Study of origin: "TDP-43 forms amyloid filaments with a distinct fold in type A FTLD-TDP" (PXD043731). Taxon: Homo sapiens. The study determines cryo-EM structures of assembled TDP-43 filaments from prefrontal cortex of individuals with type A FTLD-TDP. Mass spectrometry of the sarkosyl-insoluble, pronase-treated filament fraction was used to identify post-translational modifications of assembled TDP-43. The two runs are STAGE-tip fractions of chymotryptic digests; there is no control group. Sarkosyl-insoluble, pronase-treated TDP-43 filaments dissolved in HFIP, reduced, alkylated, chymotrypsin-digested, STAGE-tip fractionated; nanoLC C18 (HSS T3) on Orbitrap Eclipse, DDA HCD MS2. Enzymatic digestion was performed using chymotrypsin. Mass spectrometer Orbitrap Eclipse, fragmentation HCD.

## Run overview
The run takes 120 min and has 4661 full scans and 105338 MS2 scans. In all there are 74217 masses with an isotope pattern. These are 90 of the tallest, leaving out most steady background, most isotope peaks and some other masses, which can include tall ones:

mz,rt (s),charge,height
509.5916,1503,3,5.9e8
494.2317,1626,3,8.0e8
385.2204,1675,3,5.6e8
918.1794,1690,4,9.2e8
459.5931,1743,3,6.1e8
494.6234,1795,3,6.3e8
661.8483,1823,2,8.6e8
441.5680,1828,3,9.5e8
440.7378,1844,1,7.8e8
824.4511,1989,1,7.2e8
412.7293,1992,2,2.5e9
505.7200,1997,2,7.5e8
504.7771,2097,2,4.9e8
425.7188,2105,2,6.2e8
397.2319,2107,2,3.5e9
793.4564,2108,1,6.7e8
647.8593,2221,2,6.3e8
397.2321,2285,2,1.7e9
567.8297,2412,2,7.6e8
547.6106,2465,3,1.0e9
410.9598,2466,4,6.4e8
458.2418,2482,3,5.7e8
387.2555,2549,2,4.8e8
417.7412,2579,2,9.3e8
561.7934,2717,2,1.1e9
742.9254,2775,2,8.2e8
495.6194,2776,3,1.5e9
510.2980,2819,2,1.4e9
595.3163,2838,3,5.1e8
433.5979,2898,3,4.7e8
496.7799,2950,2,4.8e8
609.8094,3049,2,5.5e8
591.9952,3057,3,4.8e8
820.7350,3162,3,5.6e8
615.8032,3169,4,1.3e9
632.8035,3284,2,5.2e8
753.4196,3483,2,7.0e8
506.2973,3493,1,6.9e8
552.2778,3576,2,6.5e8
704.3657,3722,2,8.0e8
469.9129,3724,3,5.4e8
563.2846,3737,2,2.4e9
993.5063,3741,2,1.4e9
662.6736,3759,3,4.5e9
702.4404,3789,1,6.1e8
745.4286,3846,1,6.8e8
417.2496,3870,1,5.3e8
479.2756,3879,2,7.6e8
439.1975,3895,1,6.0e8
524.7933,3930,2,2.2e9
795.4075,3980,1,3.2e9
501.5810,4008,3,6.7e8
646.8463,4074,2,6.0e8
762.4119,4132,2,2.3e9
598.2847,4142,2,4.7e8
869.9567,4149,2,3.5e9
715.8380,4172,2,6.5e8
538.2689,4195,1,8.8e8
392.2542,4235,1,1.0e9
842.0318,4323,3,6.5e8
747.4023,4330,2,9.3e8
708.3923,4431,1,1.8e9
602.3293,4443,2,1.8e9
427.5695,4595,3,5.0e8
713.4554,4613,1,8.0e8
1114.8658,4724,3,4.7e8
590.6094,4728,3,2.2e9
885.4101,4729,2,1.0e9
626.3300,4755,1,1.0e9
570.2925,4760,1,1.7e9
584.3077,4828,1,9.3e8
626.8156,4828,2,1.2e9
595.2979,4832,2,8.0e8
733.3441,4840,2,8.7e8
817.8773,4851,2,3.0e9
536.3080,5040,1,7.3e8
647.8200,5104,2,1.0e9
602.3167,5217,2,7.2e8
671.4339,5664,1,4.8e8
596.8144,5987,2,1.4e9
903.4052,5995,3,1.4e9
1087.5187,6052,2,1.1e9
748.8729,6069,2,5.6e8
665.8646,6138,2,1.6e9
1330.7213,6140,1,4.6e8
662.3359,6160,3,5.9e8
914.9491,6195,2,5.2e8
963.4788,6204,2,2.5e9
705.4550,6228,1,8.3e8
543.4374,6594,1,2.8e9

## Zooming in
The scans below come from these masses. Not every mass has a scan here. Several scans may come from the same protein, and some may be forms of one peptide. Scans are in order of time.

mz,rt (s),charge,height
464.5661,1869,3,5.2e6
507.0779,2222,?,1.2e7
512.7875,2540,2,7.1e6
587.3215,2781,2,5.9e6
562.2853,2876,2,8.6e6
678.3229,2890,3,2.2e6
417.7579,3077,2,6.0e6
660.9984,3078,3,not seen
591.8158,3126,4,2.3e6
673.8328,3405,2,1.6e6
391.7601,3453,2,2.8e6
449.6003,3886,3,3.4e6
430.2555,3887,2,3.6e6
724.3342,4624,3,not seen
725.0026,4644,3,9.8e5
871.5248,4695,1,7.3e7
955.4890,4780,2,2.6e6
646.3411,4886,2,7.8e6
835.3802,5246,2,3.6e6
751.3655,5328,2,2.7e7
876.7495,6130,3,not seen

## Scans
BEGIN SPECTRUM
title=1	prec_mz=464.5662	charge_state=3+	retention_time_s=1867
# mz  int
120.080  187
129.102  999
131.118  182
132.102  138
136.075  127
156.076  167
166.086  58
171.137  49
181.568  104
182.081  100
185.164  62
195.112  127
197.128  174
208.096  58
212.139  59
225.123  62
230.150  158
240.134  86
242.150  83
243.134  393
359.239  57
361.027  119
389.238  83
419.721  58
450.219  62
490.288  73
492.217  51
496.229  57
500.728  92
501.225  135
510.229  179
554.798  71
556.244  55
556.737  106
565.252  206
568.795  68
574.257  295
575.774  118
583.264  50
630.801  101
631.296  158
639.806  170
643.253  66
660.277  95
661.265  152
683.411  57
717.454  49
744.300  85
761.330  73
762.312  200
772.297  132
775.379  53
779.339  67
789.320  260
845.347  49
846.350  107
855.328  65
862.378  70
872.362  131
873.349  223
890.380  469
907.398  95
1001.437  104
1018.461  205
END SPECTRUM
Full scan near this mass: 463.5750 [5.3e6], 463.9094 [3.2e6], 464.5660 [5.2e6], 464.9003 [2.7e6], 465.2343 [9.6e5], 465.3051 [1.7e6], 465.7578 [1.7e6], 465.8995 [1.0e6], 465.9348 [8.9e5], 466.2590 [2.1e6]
Best candidate: QDRMEETKELI
Estimated probability: 99%
Source protein: Protein FAM210A (FAM210A, Q96ND0)
Fragment ions: 132.102 y1, 660.277 b5, 789.320 b6, 1018.461 b8, 574.257 b9++, 630.801 b10++, 643.253 b5-NH3, 772.297 b6-NH3, 872.362 b7-H2O, 873.349 b7-NH3, 1001.437 b8-NH3, 500.728 b8-H2O++, 501.225 b8-NH3++, 565.252 b9-H2O++, 761.330 a6

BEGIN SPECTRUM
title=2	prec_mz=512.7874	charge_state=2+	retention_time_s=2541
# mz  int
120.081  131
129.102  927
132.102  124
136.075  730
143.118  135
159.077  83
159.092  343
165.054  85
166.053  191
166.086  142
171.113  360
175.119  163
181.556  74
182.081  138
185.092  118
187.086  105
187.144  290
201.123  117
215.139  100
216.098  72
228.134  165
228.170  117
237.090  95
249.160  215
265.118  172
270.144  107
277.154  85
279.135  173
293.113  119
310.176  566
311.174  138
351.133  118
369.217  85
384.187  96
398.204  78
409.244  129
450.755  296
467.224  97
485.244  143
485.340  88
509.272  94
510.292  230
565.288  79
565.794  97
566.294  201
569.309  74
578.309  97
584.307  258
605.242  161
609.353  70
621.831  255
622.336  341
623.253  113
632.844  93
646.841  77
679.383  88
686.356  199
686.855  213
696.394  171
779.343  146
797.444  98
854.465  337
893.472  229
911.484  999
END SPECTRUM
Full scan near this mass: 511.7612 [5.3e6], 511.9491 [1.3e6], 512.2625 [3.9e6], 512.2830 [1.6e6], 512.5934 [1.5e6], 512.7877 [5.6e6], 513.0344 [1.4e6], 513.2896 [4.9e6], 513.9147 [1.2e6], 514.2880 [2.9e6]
Best candidate: LGGTSVTVKY
Estimated probability: 99%
Source protein: Protein FAM210A (FAM210A, Q96ND0)
Fragment ions: 182.081 y1, 310.176 y2, 409.244 y3, 510.292 y4, 696.394 y6, 797.444 y7, 854.465 y8, 911.484 y9, 171.113 b2, 228.134 b3, 893.472 y9-H2O, 311.174 b4-H2O, 398.204 b5-H2O, 143.118 a2, 216.098 int(GGT), 136.075 immonium Y

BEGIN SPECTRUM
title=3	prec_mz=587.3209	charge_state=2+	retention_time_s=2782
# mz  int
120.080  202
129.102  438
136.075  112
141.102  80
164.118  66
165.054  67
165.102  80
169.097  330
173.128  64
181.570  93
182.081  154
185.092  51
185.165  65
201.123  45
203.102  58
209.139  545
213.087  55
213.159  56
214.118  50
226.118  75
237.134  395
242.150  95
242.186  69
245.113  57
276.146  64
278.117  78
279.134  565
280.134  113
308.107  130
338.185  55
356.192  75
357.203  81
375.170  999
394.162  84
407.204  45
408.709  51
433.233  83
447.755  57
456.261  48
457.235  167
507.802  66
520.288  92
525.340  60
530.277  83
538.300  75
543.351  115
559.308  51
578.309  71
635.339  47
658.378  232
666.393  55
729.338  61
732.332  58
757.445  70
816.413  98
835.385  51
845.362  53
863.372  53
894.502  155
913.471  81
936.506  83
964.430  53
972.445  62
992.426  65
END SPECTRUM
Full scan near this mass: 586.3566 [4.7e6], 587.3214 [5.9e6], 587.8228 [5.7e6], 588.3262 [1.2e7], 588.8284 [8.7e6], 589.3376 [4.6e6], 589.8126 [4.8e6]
Best candidate: HVTSIKIDPY at M+1
Estimated probability: 99%
Source protein: CTP synthase 1 (CTPS1, P17812)
Fragment ions: 182.081 y1, 279.134 y2, 394.162 y3, 635.339 y5, 936.506 y8, 237.134 b2, 338.185 b3, 538.300 b5, 666.393 b6, 894.502 b8, 447.755 b8++, 407.204 b4-H2O, 520.288 b5-H2O, 209.139 a2, 578.309 p-NH3++, 136.075 immonium Y

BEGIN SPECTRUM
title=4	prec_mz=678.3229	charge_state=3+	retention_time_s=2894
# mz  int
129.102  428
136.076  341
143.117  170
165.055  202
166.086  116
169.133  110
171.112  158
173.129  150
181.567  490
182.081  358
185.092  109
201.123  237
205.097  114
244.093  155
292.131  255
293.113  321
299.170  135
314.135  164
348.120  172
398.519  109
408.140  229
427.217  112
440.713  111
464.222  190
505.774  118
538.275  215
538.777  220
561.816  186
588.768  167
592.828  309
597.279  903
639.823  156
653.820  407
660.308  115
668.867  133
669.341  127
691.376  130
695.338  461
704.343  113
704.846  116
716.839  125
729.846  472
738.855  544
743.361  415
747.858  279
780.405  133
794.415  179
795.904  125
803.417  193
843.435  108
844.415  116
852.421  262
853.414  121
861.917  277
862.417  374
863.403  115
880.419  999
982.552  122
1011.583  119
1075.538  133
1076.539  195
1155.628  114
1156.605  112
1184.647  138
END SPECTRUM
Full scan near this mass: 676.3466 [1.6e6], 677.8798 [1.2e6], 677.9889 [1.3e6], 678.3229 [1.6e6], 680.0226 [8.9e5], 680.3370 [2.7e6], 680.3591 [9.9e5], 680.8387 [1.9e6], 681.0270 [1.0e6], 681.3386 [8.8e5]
Best candidate: RFQSSHHPTDITSLDQY at M+1
Estimated probability: 99%
Source protein: Endoplasmin (HSP90B1, P14625)
Fragment ions: 182.081 y1, 743.361 b6, 880.419 b7, 440.713 b7++, 597.279 b10++, 653.820 b11++, 704.343 b12++, 747.858 b13++, 861.917 b15++, 292.131 y2-H2O, 293.113 y2-NH3, 408.140 y3-NH3, 862.417 b7-H2O, 588.768 b10-NH3++, 695.338 b12-H2O++, 738.855 b13-H2O++, 852.421 a7, 173.129 int(SL-CO), 201.123 int(SL), 244.093 int(DQ), 314.135 int(PTD), 427.217 int(PTDI), 136.076 immonium Y, 704.846 b12++ isotope

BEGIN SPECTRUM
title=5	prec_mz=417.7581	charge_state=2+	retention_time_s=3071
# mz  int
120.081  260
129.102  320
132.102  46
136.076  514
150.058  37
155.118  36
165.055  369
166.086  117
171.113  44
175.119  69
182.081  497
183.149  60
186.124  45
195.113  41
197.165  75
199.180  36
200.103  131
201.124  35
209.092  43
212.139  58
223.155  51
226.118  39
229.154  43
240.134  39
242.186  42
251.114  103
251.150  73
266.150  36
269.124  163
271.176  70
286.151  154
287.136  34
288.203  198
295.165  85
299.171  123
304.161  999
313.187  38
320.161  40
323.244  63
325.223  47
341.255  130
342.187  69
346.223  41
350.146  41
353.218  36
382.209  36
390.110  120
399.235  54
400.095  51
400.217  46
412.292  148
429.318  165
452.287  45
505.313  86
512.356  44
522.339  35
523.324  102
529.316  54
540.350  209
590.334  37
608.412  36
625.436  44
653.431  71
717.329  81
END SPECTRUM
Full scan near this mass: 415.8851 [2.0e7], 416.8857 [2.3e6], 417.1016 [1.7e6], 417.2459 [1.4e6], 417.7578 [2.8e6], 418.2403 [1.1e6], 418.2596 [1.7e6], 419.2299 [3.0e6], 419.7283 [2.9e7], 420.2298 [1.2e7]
Best candidate: KLVAQLY
Estimated probability: 85%
Alternative assignments: something unlisted (15%)
Source protein: Citrate synthase, mitochondrial (CS, O75390)
Fragment ions: 182.081 y1, 295.165 y2, 242.186 b2, 341.255 b3, 412.292 b4, 540.350 b5, 653.431 b6, 323.244 b3-H2O, 522.339 b5-H2O, 523.324 b5-NH3, 512.356 a5, 625.436 a6, 299.171 int(VAQ), 313.187 int(AQL), 136.076 immonium Y

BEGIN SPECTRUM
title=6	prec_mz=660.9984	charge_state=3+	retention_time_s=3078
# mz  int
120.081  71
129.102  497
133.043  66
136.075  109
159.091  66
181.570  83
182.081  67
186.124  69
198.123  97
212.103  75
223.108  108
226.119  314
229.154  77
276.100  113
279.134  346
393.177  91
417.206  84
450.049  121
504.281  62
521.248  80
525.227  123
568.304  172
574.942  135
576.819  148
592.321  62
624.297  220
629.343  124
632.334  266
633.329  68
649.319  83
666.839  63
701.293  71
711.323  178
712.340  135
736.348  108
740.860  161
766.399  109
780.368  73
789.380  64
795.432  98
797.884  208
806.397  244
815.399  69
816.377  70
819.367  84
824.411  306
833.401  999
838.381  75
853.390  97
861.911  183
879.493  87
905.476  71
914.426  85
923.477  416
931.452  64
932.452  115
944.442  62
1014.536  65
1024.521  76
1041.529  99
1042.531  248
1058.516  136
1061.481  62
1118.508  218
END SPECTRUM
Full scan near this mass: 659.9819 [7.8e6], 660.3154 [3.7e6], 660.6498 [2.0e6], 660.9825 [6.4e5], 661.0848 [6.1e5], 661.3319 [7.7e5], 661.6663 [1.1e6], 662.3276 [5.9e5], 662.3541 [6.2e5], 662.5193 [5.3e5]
Best candidate: C[Carbamidomethyl]NIHVSLVPQPSSTGEQK
Estimated probability: 99%
Source protein: CTP synthase 1 (CTPS1, P17812)
Fragment ions: 649.319 y6, 736.348 y7, 833.401 y8, 417.206 y8++, 1058.516 y10, 525.227 b4, 624.297 b5, 711.323 b6, 824.411 b7, 923.477 b8, 666.839 b12++, 789.380 b15++, 129.102 y1-H2O, 815.399 y8-H2O, 816.377 y8-NH3, 944.442 y9-NH3, 521.248 y10-NH3++, 806.397 b7-H2O, 905.476 b8-H2O, 133.043 a1

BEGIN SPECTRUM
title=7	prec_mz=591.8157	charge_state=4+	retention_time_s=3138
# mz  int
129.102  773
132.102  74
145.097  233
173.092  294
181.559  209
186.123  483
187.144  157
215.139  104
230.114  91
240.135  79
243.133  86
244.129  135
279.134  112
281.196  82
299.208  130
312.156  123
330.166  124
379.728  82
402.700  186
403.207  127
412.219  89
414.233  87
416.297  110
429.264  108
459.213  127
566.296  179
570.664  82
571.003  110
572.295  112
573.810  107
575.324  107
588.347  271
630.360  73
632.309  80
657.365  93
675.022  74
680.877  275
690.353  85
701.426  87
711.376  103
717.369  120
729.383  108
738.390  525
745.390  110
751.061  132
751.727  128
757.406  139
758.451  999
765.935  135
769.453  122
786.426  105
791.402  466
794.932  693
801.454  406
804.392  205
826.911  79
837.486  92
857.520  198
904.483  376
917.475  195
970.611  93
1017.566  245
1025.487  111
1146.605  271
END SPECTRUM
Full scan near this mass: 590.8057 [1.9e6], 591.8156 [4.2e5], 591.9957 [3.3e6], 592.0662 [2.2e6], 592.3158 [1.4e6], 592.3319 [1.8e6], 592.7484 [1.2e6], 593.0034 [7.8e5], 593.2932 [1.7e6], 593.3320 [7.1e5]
Best candidate: LTQLQKEVGKDVSDEKLRDY
Estimated probability: 90%
Source protein: Citrate synthase, mitochondrial (CS, O75390)
Fragment ions: 566.296 y4, 412.219 y6++, 1025.487 y8, 826.911 y14++, 717.369 y18+++, 751.061 y19+++, 215.139 b2, 414.233 b11+++, 403.207 y6-H2O++, 187.144 a2

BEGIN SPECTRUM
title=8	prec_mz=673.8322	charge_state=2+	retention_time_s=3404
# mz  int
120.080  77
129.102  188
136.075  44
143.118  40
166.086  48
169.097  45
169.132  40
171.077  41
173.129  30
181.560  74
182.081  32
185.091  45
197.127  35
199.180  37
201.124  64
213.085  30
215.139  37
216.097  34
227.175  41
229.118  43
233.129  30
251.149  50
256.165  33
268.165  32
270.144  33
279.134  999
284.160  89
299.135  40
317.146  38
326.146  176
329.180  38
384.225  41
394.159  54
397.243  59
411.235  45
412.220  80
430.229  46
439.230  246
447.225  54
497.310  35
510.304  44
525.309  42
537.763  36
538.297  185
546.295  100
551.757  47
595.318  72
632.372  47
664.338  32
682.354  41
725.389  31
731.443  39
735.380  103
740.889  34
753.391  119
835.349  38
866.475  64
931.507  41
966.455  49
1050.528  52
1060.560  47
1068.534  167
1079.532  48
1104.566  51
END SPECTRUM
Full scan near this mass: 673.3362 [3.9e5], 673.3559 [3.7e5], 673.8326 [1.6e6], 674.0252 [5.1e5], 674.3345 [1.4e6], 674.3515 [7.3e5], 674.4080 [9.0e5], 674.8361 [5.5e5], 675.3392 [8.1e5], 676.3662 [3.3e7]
Best candidate: TSHLVGSALSDPY
Estimated probability: 99%
Source protein: Citrate synthase, mitochondrial (CS, O75390)
Fragment ions: 182.081 y1, 279.134 y2, 394.159 y3, 326.146 b3, 439.230 b4, 538.297 b5, 595.318 b6, 682.354 b7, 753.391 b8, 866.475 b9, 1068.534 b11, 171.077 b2-H2O, 664.338 b7-H2O, 735.380 b8-H2O, 1050.528 b11-H2O, 411.235 a4, 510.304 a5, 725.389 a8, 173.129 int(LS-CO), 185.091 int(DP-CO), 201.124 int(LS), 213.085 int(DP), 216.097 int(GSA), 251.149 int(HL), 329.180 int(GSAL), 136.075 immonium Y

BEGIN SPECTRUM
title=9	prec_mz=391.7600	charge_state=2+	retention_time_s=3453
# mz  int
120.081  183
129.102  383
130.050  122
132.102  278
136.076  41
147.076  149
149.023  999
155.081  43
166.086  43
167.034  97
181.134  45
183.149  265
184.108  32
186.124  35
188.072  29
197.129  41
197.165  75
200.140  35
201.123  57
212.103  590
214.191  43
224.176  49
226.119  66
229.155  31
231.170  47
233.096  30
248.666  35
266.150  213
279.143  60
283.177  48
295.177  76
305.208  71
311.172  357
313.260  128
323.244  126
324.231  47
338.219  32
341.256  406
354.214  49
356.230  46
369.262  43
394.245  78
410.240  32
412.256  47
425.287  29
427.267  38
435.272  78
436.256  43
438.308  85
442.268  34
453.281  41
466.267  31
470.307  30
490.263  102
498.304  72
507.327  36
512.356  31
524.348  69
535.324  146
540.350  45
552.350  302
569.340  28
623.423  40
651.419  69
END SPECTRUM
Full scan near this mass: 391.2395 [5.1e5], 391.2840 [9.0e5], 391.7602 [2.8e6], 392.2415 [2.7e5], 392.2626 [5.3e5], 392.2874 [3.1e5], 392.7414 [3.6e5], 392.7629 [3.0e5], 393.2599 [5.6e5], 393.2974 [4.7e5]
Best candidate: KIVPNVL
Estimated probability: 90%
Source protein: Citrate synthase, mitochondrial (CS, O75390)
Fragment ions: 132.102 y1, 231.170 y2, 442.268 y4, 341.256 b3, 438.308 b4, 552.350 b5, 651.419 b6, 224.176 b2-H2O, 323.244 b3-H2O, 324.231 b3-NH3, 535.324 b5-NH3, 214.191 a2, 313.260 a3, 623.423 a6, 311.172 int(VPN), 410.240 int(VPNV)

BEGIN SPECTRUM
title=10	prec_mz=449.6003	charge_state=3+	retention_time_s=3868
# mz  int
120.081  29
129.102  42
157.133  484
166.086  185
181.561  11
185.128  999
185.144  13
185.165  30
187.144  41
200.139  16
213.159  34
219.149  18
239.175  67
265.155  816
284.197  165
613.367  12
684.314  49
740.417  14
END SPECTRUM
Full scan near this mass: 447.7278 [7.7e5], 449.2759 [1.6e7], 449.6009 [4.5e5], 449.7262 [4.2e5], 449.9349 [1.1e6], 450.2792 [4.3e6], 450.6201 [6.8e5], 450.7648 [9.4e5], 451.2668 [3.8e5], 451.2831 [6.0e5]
Best candidate: IAKLPC[Carbamidomethyl]VAAKIY
Estimated probability: 60%
Alternative assignments: something unlisted (40%)
Source protein: Citrate synthase, mitochondrial (CS, O75390), if the peptide is right
Fragment ions: 185.128 b2, 157.133 a2, 200.139 int(AK)

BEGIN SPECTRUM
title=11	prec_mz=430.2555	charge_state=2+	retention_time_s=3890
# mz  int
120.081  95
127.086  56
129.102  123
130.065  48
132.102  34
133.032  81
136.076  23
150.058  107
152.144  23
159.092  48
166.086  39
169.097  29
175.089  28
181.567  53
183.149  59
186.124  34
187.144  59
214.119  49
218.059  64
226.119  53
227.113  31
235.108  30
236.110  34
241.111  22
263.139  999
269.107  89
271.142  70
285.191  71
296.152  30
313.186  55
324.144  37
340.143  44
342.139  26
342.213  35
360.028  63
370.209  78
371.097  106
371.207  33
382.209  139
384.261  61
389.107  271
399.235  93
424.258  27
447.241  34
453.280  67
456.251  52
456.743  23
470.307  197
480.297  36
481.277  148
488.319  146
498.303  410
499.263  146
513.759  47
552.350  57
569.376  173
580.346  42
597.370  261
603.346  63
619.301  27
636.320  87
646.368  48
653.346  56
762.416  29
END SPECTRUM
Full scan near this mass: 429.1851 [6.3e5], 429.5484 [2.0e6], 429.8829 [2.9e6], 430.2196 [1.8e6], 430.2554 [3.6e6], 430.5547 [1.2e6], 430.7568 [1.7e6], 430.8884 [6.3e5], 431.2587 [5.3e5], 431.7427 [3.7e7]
Best candidate: KGVNVVPF
Estimated probability: 99%
Source protein: Protein FAM210A (FAM210A, Q96ND0)
Fragment ions: 166.086 y1, 263.139 y2, 186.124 b2, 285.191 b3, 399.235 b4, 498.303 b5, 597.370 b6, 169.097 b2-NH3, 382.209 b4-NH3, 480.297 b5-H2O, 481.277 b5-NH3, 580.346 b6-NH3, 470.307 a5, 569.376 a6, 214.119 int(VN), 271.142 int(GVN), 313.186 int(VNV), 370.209 int(GVNV), 120.081 immonium F

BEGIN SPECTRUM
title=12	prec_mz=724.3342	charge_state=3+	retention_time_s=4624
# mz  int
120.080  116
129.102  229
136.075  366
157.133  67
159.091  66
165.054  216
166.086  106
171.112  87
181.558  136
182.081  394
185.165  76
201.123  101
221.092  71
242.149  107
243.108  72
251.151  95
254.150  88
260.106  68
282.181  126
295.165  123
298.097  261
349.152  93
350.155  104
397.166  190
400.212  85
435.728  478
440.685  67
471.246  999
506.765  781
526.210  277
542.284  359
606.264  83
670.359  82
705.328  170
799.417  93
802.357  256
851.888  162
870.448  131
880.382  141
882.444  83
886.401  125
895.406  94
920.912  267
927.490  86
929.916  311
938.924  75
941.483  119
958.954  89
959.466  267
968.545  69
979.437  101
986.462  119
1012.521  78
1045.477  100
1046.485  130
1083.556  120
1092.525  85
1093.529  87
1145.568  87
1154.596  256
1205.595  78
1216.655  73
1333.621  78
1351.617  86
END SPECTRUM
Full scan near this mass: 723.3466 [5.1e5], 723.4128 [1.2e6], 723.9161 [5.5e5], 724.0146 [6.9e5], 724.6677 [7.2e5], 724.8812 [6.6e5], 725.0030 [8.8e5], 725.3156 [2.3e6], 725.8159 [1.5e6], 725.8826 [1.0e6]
Best candidate: C[Carbamidomethyl]HVEPEQVIC[Carbamidomethyl]VHDVSSIY
Estimated probability: 99%
Source protein: CTP synthase 1 (CTPS1, P17812)
Fragment ions: 182.081 y1, 295.165 y2, 298.097 b2, 397.166 b3, 526.210 b4, 440.685 b7++, 979.437 b8, 1092.525 b9, 1351.617 b11, 802.357 b13++, 851.888 b14++, 895.406 b15++, 938.924 b16++, 1333.621 b11-H2O, 886.401 b15-H2O++, 929.916 b16-H2O++, 986.462 b17-H2O++, 136.075 immonium Y, 1093.529 b9 isotope

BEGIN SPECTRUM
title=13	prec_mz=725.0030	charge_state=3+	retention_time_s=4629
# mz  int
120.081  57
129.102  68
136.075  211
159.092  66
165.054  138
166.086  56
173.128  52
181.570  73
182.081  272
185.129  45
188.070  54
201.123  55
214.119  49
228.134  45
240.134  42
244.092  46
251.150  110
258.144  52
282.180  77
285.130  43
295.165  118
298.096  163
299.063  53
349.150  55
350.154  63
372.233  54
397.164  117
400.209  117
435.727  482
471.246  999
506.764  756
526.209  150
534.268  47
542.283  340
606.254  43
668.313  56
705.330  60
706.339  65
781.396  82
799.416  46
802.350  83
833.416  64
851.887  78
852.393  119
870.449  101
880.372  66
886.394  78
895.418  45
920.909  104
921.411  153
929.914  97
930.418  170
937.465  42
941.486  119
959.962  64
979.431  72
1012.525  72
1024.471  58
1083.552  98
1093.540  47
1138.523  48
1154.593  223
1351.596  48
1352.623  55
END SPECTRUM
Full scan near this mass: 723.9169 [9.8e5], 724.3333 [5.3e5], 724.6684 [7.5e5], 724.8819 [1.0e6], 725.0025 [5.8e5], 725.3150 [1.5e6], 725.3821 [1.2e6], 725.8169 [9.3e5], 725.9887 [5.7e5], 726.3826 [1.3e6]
Best candidate: C[Carbamidomethyl]HVEPEQVIC[Carbamidomethyl]VHDVSSIY at M+2
Estimated probability: 99%
Source protein: CTP synthase 1 (CTPS1, P17812)
Fragment ions: 182.081 y1, 295.165 y2, 937.465 y16++, 298.096 b2, 397.164 b3, 526.209 b4, 880.372 b7, 979.431 b8, 1351.596 b11, 802.350 b13++, 851.887 b14++, 886.394 b15-H2O++, 929.914 b16-H2O++, 930.418 b16-NH3++, 136.075 immonium Y, 852.393 b14++ isotope

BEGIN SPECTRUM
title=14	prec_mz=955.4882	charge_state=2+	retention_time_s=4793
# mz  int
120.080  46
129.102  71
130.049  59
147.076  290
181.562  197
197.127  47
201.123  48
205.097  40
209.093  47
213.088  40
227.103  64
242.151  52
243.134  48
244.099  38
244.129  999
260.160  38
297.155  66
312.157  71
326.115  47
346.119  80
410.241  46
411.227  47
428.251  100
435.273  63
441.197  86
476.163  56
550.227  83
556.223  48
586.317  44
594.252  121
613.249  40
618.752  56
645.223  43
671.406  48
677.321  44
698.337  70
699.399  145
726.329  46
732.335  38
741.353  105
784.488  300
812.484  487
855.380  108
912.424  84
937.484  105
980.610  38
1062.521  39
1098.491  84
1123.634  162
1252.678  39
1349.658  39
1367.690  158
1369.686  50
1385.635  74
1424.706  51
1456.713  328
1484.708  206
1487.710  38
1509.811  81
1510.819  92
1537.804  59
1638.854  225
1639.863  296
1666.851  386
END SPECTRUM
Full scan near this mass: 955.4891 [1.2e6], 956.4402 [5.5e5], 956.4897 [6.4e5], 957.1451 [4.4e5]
Best candidate: VMRQALIPVDEDGLEPQ
Estimated probability: 99%
Source protein: CTP synthase 1 (CTPS1, P17812)
Fragment ions: 147.076 y1, 244.129 y2, 1098.491 y10, 586.317 b5, 699.399 b6, 812.484 b7, 1123.634 b10, 1252.678 b11, 1367.690 b12, 1424.706 b13, 1537.804 b14, 1666.851 b15, 130.049 y1-NH3, 227.103 y2-NH3, 671.406 a6, 784.488 a7, 1509.811 a14, 1638.854 a15, 197.127 int(PV), 243.134 int(LE), 312.157 int(PVD), 441.197 int(PVDE), 556.223 int(PVDED), 613.249 int(PVDEDG), 1510.819 a14 isotope, 1639.863 a15 isotope

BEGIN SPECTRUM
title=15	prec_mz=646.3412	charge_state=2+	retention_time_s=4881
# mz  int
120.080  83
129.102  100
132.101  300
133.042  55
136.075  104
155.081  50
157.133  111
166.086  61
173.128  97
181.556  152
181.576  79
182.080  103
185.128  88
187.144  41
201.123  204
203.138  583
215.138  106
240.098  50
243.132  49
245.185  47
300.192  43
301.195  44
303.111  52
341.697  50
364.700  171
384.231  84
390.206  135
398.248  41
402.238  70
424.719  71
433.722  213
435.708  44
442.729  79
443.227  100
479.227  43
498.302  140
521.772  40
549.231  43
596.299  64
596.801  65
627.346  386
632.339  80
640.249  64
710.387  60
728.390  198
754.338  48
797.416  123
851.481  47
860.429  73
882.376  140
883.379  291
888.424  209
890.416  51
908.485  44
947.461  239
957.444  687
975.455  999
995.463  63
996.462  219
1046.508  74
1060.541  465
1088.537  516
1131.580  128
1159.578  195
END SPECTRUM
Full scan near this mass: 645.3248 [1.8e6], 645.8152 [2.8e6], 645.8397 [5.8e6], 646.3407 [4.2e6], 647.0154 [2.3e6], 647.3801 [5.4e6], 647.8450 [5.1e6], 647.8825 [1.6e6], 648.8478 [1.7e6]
Best candidate: DRLLETC[Carbamidomethyl]SIAL at M+1
Estimated probability: 99%
Source protein: CTP synthase 1 (CTPS1, P17812)
Fragment ions: 132.101 y1, 203.138 y2, 498.302 b4, 627.346 b5, 728.390 b6, 364.700 b6++, 888.424 b7, 975.455 b8, 1088.537 b9, 1159.578 b10, 185.128 y2-H2O, 710.387 b6-H2O, 435.708 b7-H2O++, 957.444 b8-H2O, 479.227 b8-H2O++, 860.429 a7, 947.461 a8, 1060.541 a9, 1131.580 a10, 173.128 int(SI-CO), 201.123 int(SI), 215.138 int(LE-CO), 243.132 int(LE), 133.042 immonium C(cam)

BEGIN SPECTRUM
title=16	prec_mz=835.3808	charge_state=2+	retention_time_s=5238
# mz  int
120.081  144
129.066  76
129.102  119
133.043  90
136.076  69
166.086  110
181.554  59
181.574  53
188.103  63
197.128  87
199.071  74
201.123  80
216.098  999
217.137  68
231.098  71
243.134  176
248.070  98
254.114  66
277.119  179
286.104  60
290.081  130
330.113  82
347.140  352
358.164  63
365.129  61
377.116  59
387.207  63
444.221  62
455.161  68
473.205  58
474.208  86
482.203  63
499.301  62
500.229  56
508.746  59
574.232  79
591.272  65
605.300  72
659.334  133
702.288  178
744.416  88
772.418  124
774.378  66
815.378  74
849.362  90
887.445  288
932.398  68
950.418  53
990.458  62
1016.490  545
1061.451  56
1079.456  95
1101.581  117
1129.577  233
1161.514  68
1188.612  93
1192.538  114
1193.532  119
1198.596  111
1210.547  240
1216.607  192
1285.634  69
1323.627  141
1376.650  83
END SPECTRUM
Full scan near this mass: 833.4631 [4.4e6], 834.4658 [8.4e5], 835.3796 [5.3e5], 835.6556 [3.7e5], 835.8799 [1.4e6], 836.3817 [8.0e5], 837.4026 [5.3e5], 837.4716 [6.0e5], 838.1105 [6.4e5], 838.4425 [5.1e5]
Best candidate: TNMLGYTDHQFTEL
Estimated probability: 90%
Source protein: Citrate synthase, mitochondrial (CS, O75390)
Fragment ions: 774.378 y6, 990.458 y8, 1210.547 y10, 1323.627 y11, 216.098 b2, 347.140 b3, 1161.514 b10, 243.134 y2-H2O, 1192.538 y10-H2O, 1193.532 y10-NH3, 199.071 b2-NH3, 330.113 b3-NH3, 188.103 a2, 482.203 int(TDHQ), 120.081 immonium F, 136.076 immonium Y

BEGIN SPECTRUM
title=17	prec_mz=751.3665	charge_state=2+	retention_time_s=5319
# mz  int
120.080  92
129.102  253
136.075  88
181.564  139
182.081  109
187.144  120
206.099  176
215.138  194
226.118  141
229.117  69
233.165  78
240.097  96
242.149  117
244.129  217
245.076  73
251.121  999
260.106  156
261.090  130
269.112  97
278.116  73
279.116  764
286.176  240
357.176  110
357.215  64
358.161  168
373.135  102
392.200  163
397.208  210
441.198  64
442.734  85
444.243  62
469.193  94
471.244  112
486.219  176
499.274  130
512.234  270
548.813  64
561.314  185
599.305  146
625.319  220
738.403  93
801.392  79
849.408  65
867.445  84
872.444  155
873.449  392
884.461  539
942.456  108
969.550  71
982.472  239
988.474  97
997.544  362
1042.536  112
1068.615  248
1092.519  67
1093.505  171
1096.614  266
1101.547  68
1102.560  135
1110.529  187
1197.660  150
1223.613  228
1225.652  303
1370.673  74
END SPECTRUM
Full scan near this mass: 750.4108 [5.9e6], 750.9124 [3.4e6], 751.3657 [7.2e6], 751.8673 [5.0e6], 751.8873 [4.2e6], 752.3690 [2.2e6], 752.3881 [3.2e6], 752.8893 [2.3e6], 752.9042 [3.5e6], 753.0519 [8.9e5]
Best candidate: MFLQDEIIDKSY
Estimated probability: 99%
Source protein: Sorting nexin-3 (SNX3, O60493)
Fragment ions: 182.081 y1, 269.112 y2, 397.208 y3, 512.234 y4, 625.319 y5, 738.403 y6, 867.445 y7, 982.472 y8, 1110.529 y9, 1223.613 y10, 1370.673 y11, 279.116 b2, 392.200 b3, 1092.519 y9-H2O, 1093.505 y9-NH3, 251.121 a2, 357.176 int(LQD), 357.215 int(IDK), 358.161 int(DEI), 373.135 int(QDE), 444.243 int(IDKS), 471.244 int(DEII), 486.219 int(LQDE), 120.080 immonium F, 136.075 immonium Y

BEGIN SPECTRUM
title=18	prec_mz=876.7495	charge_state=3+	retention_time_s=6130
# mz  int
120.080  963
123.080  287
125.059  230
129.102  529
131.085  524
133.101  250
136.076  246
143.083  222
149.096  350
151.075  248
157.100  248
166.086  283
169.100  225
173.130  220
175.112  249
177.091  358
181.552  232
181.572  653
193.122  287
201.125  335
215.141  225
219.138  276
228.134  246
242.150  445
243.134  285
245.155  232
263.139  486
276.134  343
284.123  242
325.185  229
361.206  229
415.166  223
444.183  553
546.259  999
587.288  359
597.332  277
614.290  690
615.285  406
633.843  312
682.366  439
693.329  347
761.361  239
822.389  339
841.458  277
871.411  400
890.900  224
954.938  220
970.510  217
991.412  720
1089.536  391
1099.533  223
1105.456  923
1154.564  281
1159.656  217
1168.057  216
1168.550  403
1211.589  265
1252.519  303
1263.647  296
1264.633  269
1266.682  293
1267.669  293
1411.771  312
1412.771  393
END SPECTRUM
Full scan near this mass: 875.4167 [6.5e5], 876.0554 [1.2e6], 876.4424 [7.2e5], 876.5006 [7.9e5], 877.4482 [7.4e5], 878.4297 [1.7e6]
Best candidate: RGDDGIFDDNFIEERKQGLEQF
Estimated probability: 90%
Source protein: Sorting nexin-3 (SNX3, O60493)
Fragment ions: 166.086 y1, 1263.647 y10, 444.183 b4, 614.290 b6, 761.361 b7, 991.412 b9, 1105.456 b10, 1252.519 b11, 1168.057 b20++, 276.134 y2-H2O, 120.080 immonium F, 1168.550 b20++ isotope

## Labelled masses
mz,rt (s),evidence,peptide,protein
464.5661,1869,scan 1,QDRMEETKELI,FAM210A
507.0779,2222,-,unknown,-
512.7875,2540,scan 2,LGGTSVTVKY,FAM210A
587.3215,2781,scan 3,HVTSIKIDPY at M+1,CTPS1
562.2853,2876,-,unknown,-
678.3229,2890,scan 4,RFQSSHHPTDITSLDQY at M+1,HSP90B1
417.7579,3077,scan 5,KLVAQLY,CS
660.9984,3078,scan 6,C[Carbamidomethyl]NIHVSLVPQPSSTGEQK,CTPS1
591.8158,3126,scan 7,LTQLQKEVGKDVSDEKLRDY,CS
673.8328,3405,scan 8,TSHLVGSALSDPY,CS
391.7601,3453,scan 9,KIVPNVL,CS
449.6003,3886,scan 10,IAKLPC[Carbamidomethyl]VAAKIY (uncertain),"CS, if the peptide is right"
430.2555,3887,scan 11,KGVNVVPF,FAM210A
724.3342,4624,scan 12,C[Carbamidomethyl]HVEPEQVIC[Carbamidomethyl]VHDVSSIY,CTPS1
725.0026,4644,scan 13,C[Carbamidomethyl]HVEPEQVIC[Carbamidomethyl]VHDVSSIY at M+2,CTPS1
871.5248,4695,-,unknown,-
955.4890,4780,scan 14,VMRQALIPVDEDGLEPQ,CTPS1
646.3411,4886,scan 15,DRLLETC[Carbamidomethyl]SIAL at M+1,CTPS1
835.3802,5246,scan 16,TNMLGYTDHQFTEL,CS
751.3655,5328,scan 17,MFLQDEIIDKSY,SNX3
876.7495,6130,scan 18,RGDDGIFDDNFIEERKQGLEQF,SNX3

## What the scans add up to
- Scans 1, 2 and 11: 3 peptides of Protein FAM210A (FAM210A, Q96ND0). These scans cover residues 158-165, 206-215 and 233-243 of its 272 residues.
- Scans 3, 6, 12, 13, 14 and 15: 5 peptides of CTP synthase 1 (CTPS1, P17812). These scans cover residues 33-42, 125-141, 176-193, 234-251 and 293-303 of its 591 residues.
- Scans 5, 7, 8, 9 and 16: 5 peptides of Citrate synthase, mitochondrial (CS, O75390). These scans cover residues 241-254, 274-286, 312-331 and 375-388 of its 466 residues. Scan 10 may belong here too.
- Scans 17 and 18: 2 peptides of Sorting nexin-3 (SNX3, O60493). These scans cover residues 104-125 and 143-154 of its 162 residues.